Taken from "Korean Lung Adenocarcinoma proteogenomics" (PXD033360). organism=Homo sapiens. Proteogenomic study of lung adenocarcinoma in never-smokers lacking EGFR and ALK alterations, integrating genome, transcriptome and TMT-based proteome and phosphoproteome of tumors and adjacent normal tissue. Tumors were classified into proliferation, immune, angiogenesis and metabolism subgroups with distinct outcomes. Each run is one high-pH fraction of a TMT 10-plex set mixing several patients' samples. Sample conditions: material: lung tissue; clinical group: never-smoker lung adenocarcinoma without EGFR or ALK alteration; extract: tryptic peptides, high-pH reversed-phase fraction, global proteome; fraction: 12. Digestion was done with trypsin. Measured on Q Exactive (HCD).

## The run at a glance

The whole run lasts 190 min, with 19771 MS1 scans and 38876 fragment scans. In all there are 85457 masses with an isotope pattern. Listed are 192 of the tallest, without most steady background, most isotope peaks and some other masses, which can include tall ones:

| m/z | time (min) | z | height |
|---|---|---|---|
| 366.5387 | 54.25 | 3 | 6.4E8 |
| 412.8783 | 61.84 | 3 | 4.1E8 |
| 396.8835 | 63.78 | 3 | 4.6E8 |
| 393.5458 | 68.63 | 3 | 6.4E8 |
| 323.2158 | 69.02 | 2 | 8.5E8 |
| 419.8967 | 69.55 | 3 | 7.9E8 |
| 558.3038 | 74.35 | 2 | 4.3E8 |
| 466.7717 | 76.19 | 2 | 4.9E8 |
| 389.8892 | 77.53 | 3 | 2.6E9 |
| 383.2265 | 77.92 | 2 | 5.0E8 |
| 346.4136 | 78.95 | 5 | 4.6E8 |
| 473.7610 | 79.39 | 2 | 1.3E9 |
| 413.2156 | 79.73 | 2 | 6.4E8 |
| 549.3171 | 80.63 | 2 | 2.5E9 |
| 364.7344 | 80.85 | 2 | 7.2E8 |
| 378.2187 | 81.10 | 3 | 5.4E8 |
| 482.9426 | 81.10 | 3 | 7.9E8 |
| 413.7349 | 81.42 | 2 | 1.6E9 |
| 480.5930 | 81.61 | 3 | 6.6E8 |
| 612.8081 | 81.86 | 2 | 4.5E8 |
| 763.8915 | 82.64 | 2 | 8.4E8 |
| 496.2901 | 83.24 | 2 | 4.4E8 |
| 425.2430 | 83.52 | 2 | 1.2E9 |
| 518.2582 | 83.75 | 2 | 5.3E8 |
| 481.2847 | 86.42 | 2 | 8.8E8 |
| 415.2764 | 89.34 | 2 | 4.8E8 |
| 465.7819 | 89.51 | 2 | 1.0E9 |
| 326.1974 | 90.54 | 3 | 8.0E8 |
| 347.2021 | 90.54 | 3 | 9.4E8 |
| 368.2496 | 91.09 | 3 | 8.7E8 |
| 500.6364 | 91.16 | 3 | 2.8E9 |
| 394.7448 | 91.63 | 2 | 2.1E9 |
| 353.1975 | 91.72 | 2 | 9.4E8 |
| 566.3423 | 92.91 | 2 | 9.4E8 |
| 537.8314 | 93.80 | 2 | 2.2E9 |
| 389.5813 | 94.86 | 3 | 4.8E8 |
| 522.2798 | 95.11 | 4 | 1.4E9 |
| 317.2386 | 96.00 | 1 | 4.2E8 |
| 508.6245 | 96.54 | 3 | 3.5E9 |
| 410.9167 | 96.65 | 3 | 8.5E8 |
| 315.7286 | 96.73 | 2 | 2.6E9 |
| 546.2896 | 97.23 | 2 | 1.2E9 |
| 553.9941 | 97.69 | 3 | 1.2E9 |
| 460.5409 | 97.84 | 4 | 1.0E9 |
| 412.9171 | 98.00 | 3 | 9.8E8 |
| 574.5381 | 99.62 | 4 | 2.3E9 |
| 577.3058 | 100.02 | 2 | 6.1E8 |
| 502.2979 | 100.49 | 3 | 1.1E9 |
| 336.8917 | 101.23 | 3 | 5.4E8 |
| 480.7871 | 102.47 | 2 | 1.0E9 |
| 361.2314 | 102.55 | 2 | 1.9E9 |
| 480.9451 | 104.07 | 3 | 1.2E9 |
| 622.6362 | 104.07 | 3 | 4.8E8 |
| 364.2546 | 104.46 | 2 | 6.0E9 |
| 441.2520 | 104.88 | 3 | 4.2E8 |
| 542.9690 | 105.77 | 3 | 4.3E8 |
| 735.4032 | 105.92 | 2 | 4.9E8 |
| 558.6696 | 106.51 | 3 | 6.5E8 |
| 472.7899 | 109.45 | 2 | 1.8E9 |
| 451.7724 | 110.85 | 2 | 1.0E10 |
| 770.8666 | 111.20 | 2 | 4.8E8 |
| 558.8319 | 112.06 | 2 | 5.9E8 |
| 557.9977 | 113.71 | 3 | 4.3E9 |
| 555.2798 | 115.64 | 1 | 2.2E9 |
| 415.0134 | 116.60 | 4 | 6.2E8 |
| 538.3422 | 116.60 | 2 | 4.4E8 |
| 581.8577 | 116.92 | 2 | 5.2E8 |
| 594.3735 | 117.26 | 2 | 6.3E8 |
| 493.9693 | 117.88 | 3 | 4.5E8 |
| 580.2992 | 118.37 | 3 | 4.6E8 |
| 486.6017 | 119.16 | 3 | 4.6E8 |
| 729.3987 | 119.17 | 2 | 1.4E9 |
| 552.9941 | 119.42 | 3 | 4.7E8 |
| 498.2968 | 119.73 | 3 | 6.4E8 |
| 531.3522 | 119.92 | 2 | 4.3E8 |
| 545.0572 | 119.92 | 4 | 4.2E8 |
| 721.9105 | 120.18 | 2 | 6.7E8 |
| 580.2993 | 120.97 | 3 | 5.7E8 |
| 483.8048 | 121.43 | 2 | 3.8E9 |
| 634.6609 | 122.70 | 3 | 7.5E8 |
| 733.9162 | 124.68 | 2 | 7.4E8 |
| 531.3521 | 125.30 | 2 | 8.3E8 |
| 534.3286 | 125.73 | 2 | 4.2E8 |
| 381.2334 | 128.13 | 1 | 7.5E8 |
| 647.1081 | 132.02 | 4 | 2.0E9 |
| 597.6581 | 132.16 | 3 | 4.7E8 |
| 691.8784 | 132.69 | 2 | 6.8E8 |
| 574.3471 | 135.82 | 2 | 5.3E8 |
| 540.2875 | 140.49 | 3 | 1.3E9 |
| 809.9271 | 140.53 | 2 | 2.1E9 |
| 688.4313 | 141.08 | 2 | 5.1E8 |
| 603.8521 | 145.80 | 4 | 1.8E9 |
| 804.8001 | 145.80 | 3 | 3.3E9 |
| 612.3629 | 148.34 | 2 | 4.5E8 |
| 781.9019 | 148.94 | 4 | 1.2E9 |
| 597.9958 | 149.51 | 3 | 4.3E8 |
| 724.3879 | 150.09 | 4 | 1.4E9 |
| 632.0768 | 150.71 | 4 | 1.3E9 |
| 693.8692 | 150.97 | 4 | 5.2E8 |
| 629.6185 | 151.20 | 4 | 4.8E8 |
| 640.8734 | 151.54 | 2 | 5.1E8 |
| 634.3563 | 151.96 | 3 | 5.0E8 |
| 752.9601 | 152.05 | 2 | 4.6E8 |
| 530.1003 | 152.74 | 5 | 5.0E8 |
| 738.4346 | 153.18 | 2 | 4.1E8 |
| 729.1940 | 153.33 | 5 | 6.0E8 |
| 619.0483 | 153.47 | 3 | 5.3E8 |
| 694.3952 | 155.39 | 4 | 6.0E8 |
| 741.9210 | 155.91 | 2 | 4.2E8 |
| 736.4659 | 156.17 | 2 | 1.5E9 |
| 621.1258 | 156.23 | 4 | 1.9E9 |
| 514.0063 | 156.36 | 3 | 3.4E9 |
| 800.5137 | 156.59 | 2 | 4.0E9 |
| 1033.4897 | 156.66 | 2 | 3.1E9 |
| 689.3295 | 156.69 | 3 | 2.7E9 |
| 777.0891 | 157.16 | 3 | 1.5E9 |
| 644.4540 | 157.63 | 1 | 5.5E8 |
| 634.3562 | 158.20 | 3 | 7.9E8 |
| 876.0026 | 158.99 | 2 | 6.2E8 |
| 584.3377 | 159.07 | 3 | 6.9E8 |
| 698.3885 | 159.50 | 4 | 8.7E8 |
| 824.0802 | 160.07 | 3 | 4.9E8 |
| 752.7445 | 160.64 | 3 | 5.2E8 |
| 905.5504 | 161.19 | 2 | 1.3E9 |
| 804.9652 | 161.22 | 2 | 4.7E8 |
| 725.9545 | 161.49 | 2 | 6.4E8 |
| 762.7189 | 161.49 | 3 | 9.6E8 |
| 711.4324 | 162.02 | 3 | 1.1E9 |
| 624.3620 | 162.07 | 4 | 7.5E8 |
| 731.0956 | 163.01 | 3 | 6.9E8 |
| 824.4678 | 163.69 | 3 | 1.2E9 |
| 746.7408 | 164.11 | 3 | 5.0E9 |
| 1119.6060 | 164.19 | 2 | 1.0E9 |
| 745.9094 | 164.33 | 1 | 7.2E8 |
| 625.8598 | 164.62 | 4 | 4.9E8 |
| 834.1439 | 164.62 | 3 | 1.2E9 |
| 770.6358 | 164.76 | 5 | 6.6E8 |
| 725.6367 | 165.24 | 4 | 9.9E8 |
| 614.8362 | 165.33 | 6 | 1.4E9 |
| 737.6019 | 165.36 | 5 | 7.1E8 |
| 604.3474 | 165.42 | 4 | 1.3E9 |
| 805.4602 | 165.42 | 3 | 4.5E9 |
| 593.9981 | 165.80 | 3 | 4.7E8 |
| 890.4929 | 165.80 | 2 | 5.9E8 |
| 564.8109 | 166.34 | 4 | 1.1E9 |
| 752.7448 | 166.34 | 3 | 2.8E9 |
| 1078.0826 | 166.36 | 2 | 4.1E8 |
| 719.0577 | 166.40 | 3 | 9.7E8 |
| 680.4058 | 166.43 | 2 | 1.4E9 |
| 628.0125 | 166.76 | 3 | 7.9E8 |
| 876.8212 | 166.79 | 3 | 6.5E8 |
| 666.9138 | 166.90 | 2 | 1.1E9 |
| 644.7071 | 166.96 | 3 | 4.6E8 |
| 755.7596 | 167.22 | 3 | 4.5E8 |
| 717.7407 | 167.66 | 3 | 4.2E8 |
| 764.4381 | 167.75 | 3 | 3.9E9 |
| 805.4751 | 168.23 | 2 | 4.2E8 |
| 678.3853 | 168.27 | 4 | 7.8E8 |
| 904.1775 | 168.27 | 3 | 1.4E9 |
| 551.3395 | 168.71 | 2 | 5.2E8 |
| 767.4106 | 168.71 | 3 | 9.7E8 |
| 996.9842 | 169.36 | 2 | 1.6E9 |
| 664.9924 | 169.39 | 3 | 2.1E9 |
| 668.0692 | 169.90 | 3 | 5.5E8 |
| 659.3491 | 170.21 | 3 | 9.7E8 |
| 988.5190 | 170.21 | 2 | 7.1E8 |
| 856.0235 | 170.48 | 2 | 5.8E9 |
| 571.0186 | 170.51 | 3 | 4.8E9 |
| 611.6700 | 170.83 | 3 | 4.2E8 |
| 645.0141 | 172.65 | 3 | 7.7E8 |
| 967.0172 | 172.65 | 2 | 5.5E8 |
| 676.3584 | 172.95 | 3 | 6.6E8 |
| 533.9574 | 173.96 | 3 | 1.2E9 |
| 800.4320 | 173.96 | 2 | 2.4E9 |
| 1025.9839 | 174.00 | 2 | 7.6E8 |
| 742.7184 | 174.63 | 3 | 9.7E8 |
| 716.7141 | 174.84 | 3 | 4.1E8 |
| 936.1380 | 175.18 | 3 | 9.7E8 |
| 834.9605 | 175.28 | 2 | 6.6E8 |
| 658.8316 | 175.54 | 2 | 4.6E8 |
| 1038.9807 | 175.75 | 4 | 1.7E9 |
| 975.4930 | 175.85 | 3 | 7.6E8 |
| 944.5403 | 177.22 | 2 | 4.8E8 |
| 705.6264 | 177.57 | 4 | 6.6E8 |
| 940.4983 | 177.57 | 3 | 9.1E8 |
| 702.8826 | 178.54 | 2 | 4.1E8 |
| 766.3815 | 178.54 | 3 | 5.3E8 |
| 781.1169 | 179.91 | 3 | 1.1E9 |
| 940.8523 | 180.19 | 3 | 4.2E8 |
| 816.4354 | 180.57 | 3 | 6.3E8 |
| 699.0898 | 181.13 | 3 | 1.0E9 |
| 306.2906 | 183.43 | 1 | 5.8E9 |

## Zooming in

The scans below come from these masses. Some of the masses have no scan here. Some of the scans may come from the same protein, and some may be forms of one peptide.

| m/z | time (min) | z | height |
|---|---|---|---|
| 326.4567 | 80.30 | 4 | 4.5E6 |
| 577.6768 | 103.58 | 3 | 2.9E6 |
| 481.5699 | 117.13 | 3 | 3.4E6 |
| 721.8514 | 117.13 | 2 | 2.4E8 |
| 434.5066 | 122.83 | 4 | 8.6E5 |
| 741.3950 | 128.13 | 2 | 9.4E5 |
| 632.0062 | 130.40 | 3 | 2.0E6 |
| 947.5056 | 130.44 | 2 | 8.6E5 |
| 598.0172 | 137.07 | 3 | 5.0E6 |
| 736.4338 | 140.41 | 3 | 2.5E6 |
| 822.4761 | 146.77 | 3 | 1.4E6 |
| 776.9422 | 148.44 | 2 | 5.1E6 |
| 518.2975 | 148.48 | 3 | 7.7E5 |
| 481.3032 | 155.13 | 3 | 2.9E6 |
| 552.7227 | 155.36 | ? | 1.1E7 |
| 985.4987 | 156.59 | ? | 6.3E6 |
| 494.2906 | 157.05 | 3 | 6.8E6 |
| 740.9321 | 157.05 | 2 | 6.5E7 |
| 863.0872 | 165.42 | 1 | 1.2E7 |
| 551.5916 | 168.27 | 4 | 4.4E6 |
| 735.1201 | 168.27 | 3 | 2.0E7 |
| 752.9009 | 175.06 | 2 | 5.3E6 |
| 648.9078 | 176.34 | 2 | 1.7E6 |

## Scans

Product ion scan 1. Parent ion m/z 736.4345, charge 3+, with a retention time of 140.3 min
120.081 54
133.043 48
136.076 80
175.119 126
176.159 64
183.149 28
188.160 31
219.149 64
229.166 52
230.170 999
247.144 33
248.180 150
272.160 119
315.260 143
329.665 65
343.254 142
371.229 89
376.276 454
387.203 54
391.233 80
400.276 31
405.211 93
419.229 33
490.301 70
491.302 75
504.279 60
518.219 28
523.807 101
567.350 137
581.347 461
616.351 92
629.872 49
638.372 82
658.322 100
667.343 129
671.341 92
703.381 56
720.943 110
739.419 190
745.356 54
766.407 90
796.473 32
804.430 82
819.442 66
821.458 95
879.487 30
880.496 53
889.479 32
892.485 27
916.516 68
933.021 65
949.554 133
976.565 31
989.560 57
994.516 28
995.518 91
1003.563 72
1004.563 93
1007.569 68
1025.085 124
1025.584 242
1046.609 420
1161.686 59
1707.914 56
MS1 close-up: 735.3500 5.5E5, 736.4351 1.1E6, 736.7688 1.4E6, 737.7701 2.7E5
Peak identities: 120.081 -> immonium F, 230.170 -> cleaved tag, 315.260 -> a1, 343.254 -> b1, 376.276 -> y1, 400.276 -> b2, 491.302 -> y2, 523.807 -> y7(2+), 581.347 -> b7(2+), 616.351 -> b4, 629.872 -> b8(2+), 638.372 -> y3, 671.341 -> int. PPITFD, 703.381 -> b5, 739.419 -> y4, 796.473 -> y10(2+), 804.430 -> b6, 916.516 -> b13(2+), 933.021 -> y13(2+), 949.554 -> y6, 1046.609 -> y7, 1161.686 -> b7
Rank 1: [TMT6plex]-IGSESTK[TMT6plex]PPITFDK[TMT6plex]
Estimated confidence: 99%

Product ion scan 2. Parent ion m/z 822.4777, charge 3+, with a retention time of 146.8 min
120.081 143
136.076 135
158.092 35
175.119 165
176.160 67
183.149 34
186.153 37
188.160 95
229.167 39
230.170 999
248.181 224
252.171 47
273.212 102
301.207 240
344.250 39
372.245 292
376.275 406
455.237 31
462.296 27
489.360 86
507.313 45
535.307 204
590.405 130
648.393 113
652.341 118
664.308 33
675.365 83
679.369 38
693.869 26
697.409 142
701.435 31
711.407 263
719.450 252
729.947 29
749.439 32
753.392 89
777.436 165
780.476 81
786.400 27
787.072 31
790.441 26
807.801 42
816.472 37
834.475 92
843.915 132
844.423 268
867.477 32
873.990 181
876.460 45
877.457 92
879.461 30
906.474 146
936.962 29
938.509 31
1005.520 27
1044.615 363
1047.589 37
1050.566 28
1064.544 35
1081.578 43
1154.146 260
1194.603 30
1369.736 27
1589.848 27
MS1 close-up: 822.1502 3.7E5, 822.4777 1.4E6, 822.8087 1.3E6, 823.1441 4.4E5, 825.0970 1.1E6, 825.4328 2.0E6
Peak identities: 136.076 -> immonium Y, 230.170 -> cleaved tag, 273.212 -> a1, 301.207 -> b1, 344.250 -> a2, 372.245 -> b2, 376.275 -> y1, 489.360 -> y2, 507.313 -> a3, 535.307 -> b3, 590.405 -> y3, 648.393 -> b4, 701.435 -> y8(2+), 711.407 -> b9(2+), 719.450 -> y4, 729.947 -> y9(2+), 749.439 -> a5, 777.436 -> b5, 780.476 -> y10(2+), 816.472 -> b11(2+), 834.475 -> y5, 873.990 -> b12(2+), 906.474 -> b6, 938.509 -> b13(2+), 1044.615 -> y7, 1047.589 -> y14(2+), 1064.544 -> b8
Rank 1: [TMT6plex]-AAYLQ[Deamidated]ETGK[TMT6plex]PLDETLK[TMT6plex]
Estimated confidence: 99%

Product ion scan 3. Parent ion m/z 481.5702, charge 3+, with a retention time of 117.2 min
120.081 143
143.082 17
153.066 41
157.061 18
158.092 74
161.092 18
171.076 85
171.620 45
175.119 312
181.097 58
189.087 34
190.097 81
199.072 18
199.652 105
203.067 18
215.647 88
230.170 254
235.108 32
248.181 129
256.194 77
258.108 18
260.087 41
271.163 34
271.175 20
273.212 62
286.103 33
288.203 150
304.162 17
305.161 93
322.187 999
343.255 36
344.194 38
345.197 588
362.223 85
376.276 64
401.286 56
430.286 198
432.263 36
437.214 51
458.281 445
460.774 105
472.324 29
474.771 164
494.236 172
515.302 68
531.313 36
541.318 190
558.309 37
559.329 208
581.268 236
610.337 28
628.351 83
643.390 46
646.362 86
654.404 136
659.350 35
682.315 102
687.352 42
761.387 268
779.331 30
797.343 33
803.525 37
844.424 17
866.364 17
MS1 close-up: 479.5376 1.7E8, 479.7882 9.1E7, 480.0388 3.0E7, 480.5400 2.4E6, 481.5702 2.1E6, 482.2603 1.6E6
Peak identities: 120.081 -> immonium F, 158.092 -> y1-NH3, 161.092 -> int. TS-CO, 171.076 -> int. TS-H2O, 175.119 -> y1, 189.087 -> int. TS, 203.067 -> int. SD, 230.170 -> cleaved tag, 260.087 -> int. SGD, 305.161 -> y2-NH3, 322.187 -> y2, 345.197 -> b1, 430.286 -> a2, 437.214 -> y3, 458.281 -> b2, 494.236 -> y4, 541.318 -> b3-H2O, 559.329 -> b3, 581.268 -> y5, 628.351 -> b4-H2O, 646.362 -> b4, 682.315 -> y6, 761.387 -> b5, 779.331 -> y7-H2O, 797.343 -> y7, 844.424 -> b6-H2O, 866.364 -> y8-H2O
Rank 1: [TMT6plex]-DITSDTSGDFR
Estimated confidence: 99%

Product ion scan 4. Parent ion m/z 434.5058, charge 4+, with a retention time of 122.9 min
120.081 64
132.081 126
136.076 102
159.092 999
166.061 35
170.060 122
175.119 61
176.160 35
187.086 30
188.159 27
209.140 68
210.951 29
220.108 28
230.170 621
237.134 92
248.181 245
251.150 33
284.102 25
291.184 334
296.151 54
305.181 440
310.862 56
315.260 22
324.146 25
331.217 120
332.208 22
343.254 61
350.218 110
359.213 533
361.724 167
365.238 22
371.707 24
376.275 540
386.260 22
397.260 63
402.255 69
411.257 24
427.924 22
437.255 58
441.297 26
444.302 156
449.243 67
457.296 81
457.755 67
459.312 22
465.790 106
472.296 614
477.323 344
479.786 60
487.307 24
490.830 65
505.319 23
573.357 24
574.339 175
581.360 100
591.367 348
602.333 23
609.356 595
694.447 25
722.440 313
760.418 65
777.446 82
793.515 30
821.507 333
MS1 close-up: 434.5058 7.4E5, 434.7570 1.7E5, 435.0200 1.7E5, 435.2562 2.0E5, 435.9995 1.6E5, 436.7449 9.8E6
Peak identities: 159.092 -> immonium W, 209.140 -> int. VH-CO, 230.170 -> cleaved tag, 237.134 -> int. VH, 251.150 -> int. LH, 296.151 -> int. HW-CO, 305.181 -> b3(2+), 324.146 -> int. HW, 331.217 -> a1, 350.218 -> int. HLV, 359.213 -> b1, 361.724 -> b4(2+), 376.275 -> y1, 402.255 -> b5-H2O(2+), 411.257 -> b5(2+), 444.302 -> a2, 449.243 -> y5-NH3(2+), 457.755 -> y5(2+), 459.312 -> y2-H2O, 472.296 -> b2, 477.323 -> y2, 479.786 -> b6(2+), 573.357 -> y3-H2O, 574.339 -> y3-NH3, 581.360 -> a3, 591.367 -> y3, 609.356 -> b3, 694.447 -> a4, 722.440 -> b4, 760.418 -> y4-NH3, 777.446 -> y4, 793.515 -> a5, 821.507 -> b5
Rank 1: [TMT6plex]-ELHLVHWNTK[TMT6plex]
Estimated confidence: 99%

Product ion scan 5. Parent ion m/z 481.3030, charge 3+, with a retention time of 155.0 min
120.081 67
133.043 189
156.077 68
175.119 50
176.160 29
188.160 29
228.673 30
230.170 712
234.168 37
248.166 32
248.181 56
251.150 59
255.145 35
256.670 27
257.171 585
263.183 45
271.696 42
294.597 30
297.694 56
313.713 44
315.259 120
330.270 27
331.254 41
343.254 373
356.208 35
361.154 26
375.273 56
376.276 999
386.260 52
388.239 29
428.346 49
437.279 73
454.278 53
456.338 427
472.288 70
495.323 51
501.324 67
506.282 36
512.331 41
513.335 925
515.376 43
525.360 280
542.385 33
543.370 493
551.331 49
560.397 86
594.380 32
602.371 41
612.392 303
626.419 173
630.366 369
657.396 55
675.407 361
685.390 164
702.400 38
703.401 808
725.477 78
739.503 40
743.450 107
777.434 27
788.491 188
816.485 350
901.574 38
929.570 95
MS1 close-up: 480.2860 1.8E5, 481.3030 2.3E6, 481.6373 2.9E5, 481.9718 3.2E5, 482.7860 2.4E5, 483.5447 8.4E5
Peak identities: 133.043 -> immonium C(cam), 230.170 -> cleaved tag, 251.150 -> int. LH, 257.171 -> y2(2+), 313.713 -> y3(2+), 315.259 -> a1, 343.254 -> b1, 361.154 -> int. LSC[Carbamidomethyl], 376.276 -> y1, 428.346 -> a2, 456.338 -> b2, 495.323 -> y2-H2O, 513.335 -> y2, 515.376 -> a3, 525.360 -> b3-H2O, 543.370 -> b3, 626.419 -> y3, 675.407 -> a4, 685.390 -> b4-H2O, 703.401 -> b4, 739.503 -> y4, 788.491 -> a5, 816.485 -> b5, 901.574 -> a6, 929.570 -> b6
Rank 1: [TMT6plex]-LLSC[Carbamidomethyl]LLHK[TMT6plex]
Estimated confidence: 99%

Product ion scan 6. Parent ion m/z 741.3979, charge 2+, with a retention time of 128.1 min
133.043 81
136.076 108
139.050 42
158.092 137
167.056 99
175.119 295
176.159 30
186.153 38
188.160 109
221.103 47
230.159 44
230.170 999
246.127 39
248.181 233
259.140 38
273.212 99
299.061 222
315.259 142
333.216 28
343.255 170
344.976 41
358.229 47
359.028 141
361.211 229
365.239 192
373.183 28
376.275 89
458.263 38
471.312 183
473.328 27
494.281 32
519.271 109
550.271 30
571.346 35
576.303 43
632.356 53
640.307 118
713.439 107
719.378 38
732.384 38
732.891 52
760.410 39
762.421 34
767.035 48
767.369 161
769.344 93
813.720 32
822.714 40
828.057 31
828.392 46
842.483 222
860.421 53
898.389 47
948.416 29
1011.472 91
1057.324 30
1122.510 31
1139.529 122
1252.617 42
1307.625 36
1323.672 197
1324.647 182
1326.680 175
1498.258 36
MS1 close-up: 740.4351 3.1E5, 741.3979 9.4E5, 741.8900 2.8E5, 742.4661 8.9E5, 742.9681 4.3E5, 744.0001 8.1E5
Peak identities: 136.076 -> immonium Y, 158.092 -> y1-NH3, 175.119 -> y1, 230.170 -> cleaved tag, 259.140 -> y2-NH3, 315.259 -> a1, 343.255 -> b1, 373.183 -> y3-NH3, 471.312 -> b2, 640.307 -> y5, 713.439 -> b4, 732.384 -> precursor-H2O(2+), 732.891 -> precursor-H2O(2+) iso1, 769.344 -> y6, 842.483 -> b5, 898.389 -> y7, 1011.472 -> y8, 1122.510 -> y9-NH3, 1139.529 -> y9
Rank 1: [TMT6plex]-IQLEEYSNTR
Estimated confidence: 90%

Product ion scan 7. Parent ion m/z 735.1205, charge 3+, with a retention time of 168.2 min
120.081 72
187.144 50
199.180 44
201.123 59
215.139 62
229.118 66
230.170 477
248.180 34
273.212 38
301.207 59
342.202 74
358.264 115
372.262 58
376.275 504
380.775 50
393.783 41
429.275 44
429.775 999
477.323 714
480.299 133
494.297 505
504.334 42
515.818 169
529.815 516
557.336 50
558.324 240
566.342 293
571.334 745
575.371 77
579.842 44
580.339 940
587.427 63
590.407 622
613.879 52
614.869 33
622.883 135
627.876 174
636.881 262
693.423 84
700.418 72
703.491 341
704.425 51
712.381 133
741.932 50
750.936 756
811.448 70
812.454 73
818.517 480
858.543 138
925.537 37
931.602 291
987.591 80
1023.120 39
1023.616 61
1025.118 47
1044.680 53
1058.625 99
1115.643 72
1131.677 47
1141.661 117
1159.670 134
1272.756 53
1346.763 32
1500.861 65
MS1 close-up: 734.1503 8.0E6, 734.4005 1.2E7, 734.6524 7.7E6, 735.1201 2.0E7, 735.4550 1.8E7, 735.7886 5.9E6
Peak identities: 187.144 -> int. TI-CO, 201.123 -> int. ID-CO, 215.139 -> int. TI, 229.118 -> int. ID, 230.170 -> cleaved tag, 342.202 -> int. IID, 358.264 -> y1-H2O, 372.262 -> b3(2+), 376.275 -> y1, 429.775 -> b4(2+), 477.323 -> y2, 494.297 -> b5(2+), 529.815 -> b6(2+), 571.334 -> b7-H2O(2+), 580.339 -> b7(2+), 587.427 -> b1, 590.407 -> y3, 627.876 -> b8-H2O(2+), 636.881 -> b8(2+), 693.423 -> b9(2+), 703.491 -> y4, 741.932 -> b10-H2O(2+), 750.936 -> b10(2+), 818.517 -> y5, 858.543 -> b4, 931.602 -> y6, 987.591 -> b5, 1044.680 -> y7, 1058.625 -> b6, 1131.677 -> a7, 1141.661 -> b7-H2O, 1159.670 -> b7, 1272.756 -> b8, 1500.861 -> b10
Rank 1: [TMT6plex]-K[TMT6plex]GVDEATIIDILTK[TMT6plex]
Estimated confidence: 99%

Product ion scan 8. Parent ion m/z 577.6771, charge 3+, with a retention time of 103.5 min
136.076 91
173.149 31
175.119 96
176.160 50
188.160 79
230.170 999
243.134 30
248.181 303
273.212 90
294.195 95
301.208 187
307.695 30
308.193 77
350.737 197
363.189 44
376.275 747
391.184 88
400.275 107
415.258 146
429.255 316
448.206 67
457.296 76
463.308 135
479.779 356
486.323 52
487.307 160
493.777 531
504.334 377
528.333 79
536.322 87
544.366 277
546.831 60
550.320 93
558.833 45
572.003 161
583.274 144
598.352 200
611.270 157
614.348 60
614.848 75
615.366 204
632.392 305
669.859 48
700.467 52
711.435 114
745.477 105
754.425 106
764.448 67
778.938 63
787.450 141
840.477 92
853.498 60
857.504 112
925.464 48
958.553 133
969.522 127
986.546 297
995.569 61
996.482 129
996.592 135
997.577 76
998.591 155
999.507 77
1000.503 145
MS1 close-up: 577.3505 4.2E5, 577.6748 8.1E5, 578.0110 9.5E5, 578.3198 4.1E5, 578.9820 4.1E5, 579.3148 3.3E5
Peak identities: 230.170 -> cleaved tag, 243.134 -> int. LE, 308.193 -> b3(2+), 376.275 -> y1, 429.255 -> b5(2+), 486.323 -> y2-H2O, 487.307 -> y2-NH3, 493.777 -> b6(2+), 504.334 -> y2, 550.320 -> b7(2+), 572.003 -> precursor-NH3(3+), 598.352 -> b3-NH3, 614.348 -> b8(2+), 614.848 -> b8(2+) iso1, 632.392 -> y3, 669.859 -> b9-NH3(2+), 711.435 -> b4-NH3, 745.477 -> y4, 840.477 -> b5-NH3, 857.504 -> b5, 958.553 -> a6, 969.522 -> b6-NH3, 986.546 -> b6
Rank 1: [TMT6plex]-RTQLEEIQQK[TMT6plex]
Estimated confidence: 99%

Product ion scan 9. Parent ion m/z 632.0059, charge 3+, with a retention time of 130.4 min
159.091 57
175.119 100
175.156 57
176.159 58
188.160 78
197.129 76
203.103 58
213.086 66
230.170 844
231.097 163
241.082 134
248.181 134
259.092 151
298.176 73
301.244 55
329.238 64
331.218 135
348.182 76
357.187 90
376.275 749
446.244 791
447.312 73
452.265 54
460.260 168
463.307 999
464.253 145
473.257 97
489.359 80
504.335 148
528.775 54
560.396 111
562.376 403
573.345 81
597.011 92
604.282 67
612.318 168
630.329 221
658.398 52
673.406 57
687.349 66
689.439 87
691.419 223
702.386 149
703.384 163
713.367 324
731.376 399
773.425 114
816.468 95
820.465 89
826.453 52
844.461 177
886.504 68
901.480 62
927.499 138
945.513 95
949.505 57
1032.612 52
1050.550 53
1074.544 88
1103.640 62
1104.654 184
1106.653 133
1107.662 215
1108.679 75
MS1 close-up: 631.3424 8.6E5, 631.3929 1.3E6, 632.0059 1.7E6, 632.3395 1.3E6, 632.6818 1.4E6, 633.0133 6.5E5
Peak identities: 203.103 -> int. TE-CO, 213.086 -> int. DP, 230.170 -> cleaved tag, 231.097 -> int. TE, 241.082 -> int. EE-H2O, 259.092 -> int. EE, 331.218 -> b1, 376.275 -> y1, 446.244 -> b2, 463.307 -> y2, 562.376 -> y3, 612.318 -> b4-H2O, 630.329 -> b4, 673.406 -> y4-H2O, 691.419 -> y4, 703.384 -> a5, 713.367 -> b5-H2O, 731.376 -> b5, 816.468 -> a6, 820.465 -> y5, 826.453 -> b6-H2O, 844.461 -> b6, 927.499 -> b7-H2O, 945.513 -> b7, 949.505 -> y6, 1050.550 -> y7, 1074.544 -> b8
Rank 1: [TMT6plex]-TDPSTLTEEEVSK[TMT6plex]
Estimated confidence: 99%
Likely co-fragmented peptide: [TMT6plex]-TEIEALK[TMT6plex]/2 at m/z 631.39, with 460.260 -> b2, 489.359 -> y2, 560.396 -> y3, 573.345 -> b3, 689.439 -> y4, 702.386 -> b4, 773.425 -> b5, 886.504 -> b6

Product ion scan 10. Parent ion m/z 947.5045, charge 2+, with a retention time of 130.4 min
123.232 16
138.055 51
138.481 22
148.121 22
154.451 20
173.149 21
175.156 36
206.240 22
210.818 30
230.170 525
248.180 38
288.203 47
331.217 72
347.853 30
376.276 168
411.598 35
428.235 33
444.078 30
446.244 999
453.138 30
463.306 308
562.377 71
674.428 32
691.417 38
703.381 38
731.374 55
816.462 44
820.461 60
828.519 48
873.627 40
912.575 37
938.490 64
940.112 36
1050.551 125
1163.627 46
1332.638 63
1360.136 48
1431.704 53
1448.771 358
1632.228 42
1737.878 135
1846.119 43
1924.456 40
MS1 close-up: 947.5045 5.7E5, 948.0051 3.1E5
Same neutral mass as scan 9, in a different charge state and at about the same time. The peaks in common include that scan's b2, b5, y1, y2, y3, y4, y5 and y7.
Peak identities: 230.170 -> cleaved tag, 331.217 -> b1, 376.276 -> y1, 428.235 -> b2-H2O, 446.244 -> b2, 463.306 -> y2, 562.377 -> y3, 691.417 -> y4, 703.381 -> a5, 731.374 -> b5, 820.461 -> y5, 938.490 -> precursor-H2O(2+), 1050.551 -> y7, 1163.627 -> y8, 1332.638 -> b10, 1431.704 -> b11, 1448.771 -> y11
Rank 1: [TMT6plex]-TDPSTLTEEEVSK[TMT6plex]
Estimated confidence: 99%

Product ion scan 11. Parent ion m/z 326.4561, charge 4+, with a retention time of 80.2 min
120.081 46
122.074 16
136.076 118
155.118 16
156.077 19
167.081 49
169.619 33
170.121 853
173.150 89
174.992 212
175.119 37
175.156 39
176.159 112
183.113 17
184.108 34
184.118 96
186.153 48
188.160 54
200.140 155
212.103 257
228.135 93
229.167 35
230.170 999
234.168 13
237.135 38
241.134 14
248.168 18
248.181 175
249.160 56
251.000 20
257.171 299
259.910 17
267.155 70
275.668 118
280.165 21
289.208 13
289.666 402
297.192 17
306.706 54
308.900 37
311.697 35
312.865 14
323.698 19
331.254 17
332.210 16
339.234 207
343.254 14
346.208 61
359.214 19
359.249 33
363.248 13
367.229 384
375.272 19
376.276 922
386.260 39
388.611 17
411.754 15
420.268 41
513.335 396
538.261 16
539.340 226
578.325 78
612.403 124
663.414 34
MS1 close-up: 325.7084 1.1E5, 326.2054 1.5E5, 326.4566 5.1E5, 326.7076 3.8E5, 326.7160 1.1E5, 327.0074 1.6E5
Peak identities: 184.108 -> int. PN-CO, 184.118 -> b1(2+), 200.140 -> int. NL-CO, 212.103 -> int. PN, 228.135 -> int. NL, 230.170 -> cleaved tag, 237.135 -> int. VH, 257.171 -> y2(2+), 289.666 -> b3(2+), 306.706 -> y3(2+), 312.865 -> y6(3+), 339.234 -> a1, 346.208 -> b4(2+), 359.249 -> y1-NH3, 363.248 -> y4(2+), 367.229 -> b1, 376.276 -> y1, 411.754 -> y5-NH3(2+), 420.268 -> y5(2+), 513.335 -> y2, 578.325 -> b3, 612.403 -> y3
Rank 1: [TMT6plex]-HPNLVHK[TMT6plex]
Estimated confidence: 99%

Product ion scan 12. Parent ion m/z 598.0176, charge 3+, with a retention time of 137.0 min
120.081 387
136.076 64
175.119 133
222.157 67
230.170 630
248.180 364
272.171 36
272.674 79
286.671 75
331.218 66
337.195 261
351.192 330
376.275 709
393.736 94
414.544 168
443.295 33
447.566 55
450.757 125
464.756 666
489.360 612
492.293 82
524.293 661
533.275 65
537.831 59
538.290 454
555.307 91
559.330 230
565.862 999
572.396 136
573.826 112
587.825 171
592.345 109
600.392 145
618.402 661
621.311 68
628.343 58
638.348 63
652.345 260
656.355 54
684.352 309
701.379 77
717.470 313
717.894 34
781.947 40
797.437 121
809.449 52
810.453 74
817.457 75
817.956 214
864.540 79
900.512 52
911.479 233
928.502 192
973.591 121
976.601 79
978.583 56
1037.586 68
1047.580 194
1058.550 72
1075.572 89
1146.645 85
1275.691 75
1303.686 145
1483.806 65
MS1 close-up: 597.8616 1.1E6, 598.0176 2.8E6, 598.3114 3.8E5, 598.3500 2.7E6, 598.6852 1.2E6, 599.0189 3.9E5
Peak identities: 120.081 -> immonium F, 230.170 -> cleaved tag, 286.671 -> b3(2+), 351.192 -> b4(2+), 376.275 -> y1, 443.295 -> b2, 464.756 -> b6(2+), 489.360 -> y2, 538.290 -> b7(2+), 555.307 -> b3-NH3, 587.825 -> b8(2+), 592.345 -> precursor-NH3(3+), 600.392 -> y3-H2O, 618.402 -> y3, 652.345 -> b9(2+), 684.352 -> b4-NH3, 701.379 -> b4, 717.470 -> y4, 797.437 -> b5-NH3, 864.540 -> y5, 900.512 -> a6, 911.479 -> b6-NH3, 928.502 -> b6, 978.583 -> y6, 1047.580 -> a7, 1058.550 -> b7-NH3, 1075.572 -> b7, 1275.691 -> a9, 1303.686 -> b9
Rank 1: [TMT6plex]-GREEINFVEIK[TMT6plex]
Estimated confidence: 99%

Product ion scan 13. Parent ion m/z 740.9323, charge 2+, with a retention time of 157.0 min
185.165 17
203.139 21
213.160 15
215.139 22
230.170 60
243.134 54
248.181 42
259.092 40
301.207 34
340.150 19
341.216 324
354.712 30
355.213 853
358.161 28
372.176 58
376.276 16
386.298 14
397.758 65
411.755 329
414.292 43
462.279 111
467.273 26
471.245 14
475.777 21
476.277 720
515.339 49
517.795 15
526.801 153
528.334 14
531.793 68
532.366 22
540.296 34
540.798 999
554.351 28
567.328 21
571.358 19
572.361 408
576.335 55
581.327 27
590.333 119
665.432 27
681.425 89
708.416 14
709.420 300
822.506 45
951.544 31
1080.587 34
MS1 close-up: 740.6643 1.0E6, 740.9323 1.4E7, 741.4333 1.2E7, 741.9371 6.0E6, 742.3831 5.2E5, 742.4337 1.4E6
Peak identities: 185.165 -> int. VL-CO, 203.139 -> y2, 213.160 -> int. VL, 215.139 -> int. LT, 230.170 -> cleaved tag, 243.134 -> int. LE, 259.092 -> int. EE, 301.207 -> b1, 340.150 -> int. EEV-H2O, 358.161 -> int. EEV, 372.176 -> int. LEE, 386.298 -> a2, 411.755 -> b6(2+), 414.292 -> b2, 467.273 -> b7-H2O(2+), 471.245 -> int. LEEV, 476.277 -> b7(2+), 515.339 -> b3, 531.793 -> b8-H2O(2+), 540.798 -> b8(2+), 554.351 -> b4-H2O, 572.361 -> b4, 581.327 -> b9-H2O(2+), 590.333 -> b9(2+), 681.425 -> a5, 709.420 -> b5, 822.506 -> b6, 951.544 -> b7, 1080.587 -> b8
Rank 1: [TMT6plex]-ALTGHLEEVVLA
Estimated confidence: 99%

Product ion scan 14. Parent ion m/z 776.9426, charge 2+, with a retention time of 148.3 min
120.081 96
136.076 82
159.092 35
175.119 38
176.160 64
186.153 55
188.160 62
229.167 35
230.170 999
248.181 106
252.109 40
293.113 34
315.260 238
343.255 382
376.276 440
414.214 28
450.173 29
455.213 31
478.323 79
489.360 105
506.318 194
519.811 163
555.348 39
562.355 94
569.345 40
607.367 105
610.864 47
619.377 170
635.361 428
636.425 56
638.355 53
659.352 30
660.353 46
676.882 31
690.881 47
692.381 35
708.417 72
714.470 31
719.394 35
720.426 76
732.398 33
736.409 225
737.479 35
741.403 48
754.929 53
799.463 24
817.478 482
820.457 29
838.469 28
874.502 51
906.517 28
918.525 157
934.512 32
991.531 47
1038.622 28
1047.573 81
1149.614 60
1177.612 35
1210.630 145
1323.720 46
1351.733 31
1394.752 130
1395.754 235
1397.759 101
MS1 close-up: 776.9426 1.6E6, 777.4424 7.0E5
Peak identities: 136.076 -> immonium Y, 159.092 -> immonium W, 230.170 -> cleaved tag, 293.113 -> int. YE, 315.260 -> a1, 343.255 -> b1, 376.276 -> y1, 478.323 -> a2, 506.318 -> b2, 562.355 -> y2, 607.367 -> a3, 619.377 -> y3, 635.361 -> b3, 708.417 -> a4, 720.426 -> y4, 736.409 -> b4, 799.463 -> y5-H2O, 817.478 -> y5, 906.517 -> a6, 918.525 -> y6, 934.512 -> b6, 991.531 -> b7, 1047.573 -> y7, 1149.614 -> a8, 1177.612 -> b8, 1210.630 -> y8
Rank 1: [TMT6plex]-LYETPTGWK[TMT6plex]
Estimated confidence: 99%

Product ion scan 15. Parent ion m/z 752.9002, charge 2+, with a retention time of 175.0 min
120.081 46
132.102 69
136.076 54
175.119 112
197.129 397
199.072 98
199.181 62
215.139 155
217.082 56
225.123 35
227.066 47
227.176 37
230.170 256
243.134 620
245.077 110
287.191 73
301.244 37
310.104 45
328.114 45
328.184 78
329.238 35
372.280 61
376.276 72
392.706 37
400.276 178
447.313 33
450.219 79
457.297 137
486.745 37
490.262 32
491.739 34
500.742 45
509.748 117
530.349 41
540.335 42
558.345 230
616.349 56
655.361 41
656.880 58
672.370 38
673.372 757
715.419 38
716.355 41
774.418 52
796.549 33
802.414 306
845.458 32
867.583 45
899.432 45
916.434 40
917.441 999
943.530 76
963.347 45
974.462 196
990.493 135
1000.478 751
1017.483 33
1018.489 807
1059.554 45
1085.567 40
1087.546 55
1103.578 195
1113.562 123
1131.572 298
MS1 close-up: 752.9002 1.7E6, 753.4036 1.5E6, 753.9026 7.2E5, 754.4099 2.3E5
Peak identities: 132.102 -> y1, 197.129 -> int. TL-H2O, 199.072 -> int. TD-H2O, 199.181 -> int. LI-CO, 215.139 -> int. TL, 217.082 -> int. TD, 227.066 -> int. DE-H2O, 227.176 -> int. LI, 230.170 -> cleaved tag, 243.134 -> y2-H2O, 245.077 -> int. DE, 287.191 -> b1, 372.280 -> a2, 400.276 -> b2, 457.297 -> b3, 530.349 -> a4, 540.335 -> b4-H2O, 558.345 -> b4, 655.361 -> b5-H2O, 673.372 -> b5, 774.418 -> a6, 802.414 -> b6, 899.432 -> b7-H2O, 917.441 -> b7, 990.493 -> a8, 1000.478 -> b8-H2O, 1018.489 -> b8, 1103.578 -> a9, 1113.562 -> b9-H2O, 1131.572 -> b9
Rank 1: [TMT6plex]-GLGTDEDTLIEI
Estimated confidence: 99%

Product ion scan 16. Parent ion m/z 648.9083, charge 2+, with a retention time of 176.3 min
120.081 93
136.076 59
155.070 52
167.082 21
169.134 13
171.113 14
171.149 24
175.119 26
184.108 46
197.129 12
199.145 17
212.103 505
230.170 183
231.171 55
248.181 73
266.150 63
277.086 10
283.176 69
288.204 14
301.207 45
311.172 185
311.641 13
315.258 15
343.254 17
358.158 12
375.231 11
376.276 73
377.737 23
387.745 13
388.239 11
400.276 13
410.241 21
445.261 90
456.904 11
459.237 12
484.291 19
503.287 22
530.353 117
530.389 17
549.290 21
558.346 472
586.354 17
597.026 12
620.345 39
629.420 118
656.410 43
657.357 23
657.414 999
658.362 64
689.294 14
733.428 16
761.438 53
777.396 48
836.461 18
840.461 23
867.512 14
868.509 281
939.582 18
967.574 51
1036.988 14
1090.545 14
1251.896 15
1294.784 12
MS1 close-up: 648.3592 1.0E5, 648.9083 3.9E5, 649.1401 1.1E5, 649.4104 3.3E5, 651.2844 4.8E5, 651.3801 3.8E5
Peak identities: 169.134 -> int. VP-CO, 171.113 -> int. GL, 171.149 -> int. VV-CO, 184.108 -> int. PN-CO, 197.129 -> int. VP, 199.145 -> int. VV, 212.103 -> int. PN, 230.170 -> cleaved tag, 231.171 -> y2, 301.207 -> b1, 311.172 -> int. VPN, 388.239 -> b2, 410.241 -> int. VPNV, 445.261 -> b3, 530.353 -> a4, 558.346 -> b4, 629.420 -> a5, 657.414 -> b5, 868.509 -> b7, 939.582 -> a8, 967.574 -> b8
Rank 1: [TMT6plex]-ASGLVPNVVVL
Estimated confidence: 99%

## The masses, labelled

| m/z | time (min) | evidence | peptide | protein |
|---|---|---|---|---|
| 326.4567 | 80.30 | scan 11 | [TMT6plex]-HPNLVHK[TMT6plex] | AGL |
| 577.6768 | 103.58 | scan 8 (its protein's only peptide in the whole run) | [TMT6plex]-RTQLEEIQQK[TMT6plex] | SESTD1 (rests on one peptide) |
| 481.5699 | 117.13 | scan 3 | [TMT6plex]-DITSDTSGDFR | ANXA1 |
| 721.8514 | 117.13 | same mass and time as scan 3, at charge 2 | [TMT6plex]-DITSDTSGDFR | ANXA1 |
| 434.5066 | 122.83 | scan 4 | [TMT6plex]-ELHLVHWNTK[TMT6plex] | CA2 |
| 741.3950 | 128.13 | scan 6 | [TMT6plex]-IQLEEYSNTR | CGAS |
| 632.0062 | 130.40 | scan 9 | [TMT6plex]-TDPSTLTEEEVSK[TMT6plex] | MTHFD1L |
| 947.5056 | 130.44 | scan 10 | [TMT6plex]-TDPSTLTEEEVSK[TMT6plex] | MTHFD1L |
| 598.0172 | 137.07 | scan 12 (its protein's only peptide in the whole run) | [TMT6plex]-GREEINFVEIK[TMT6plex] | PRCC (rests on one peptide) |
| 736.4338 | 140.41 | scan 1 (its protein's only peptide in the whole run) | [TMT6plex]-IGSESTK[TMT6plex]PPITFDK[TMT6plex] | MON2 (rests on one peptide) |
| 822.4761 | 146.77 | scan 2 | [TMT6plex]-AAYLQ[Deamidated]ETGK[TMT6plex]PLDETLK[TMT6plex] | ANXA1 |
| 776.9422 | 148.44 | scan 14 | [TMT6plex]-LYETPTGWK[TMT6plex] | PGM1 |
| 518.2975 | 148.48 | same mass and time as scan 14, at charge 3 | [TMT6plex]-LYETPTGWK[TMT6plex] | PGM1 |
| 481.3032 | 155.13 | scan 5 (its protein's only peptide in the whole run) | [TMT6plex]-LLSC[Carbamidomethyl]LLHK[TMT6plex] | ZFYVE26 (rests on one peptide) |
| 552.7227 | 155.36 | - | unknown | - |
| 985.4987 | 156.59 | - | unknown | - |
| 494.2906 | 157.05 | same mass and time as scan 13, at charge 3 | [TMT6plex]-ALTGHLEEVVLA | ANXA1 |
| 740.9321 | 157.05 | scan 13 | [TMT6plex]-ALTGHLEEVVLA | ANXA1 |
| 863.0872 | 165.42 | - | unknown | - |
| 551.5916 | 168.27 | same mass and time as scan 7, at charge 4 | [TMT6plex]-K[TMT6plex]GVDEATIIDILTK[TMT6plex] | ANXA1 |
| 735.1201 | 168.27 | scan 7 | [TMT6plex]-K[TMT6plex]GVDEATIIDILTK[TMT6plex] | ANXA1 |
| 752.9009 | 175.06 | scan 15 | [TMT6plex]-GLGTDEDTLIEI | ANXA1 |
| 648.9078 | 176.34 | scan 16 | [TMT6plex]-ASGLVPNVVVL | MTHFD1L |

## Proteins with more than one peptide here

- Scans 2, 3, 7, 13 and 15: 5 peptides of Annexin A1 (ANXA1, P04083). These scans cover residues 58-71, 82-97, 99-110, 129-140 and 167-177 of its 346 residues.
- Scans 9, 10 and 16: 2 peptides of Monofunctional C1-tetrahydrofolate synthase, mitochondrial (MTHFD1L, Q6UB35). These scans cover residues 548-560 and 730-740 of its 978 residues.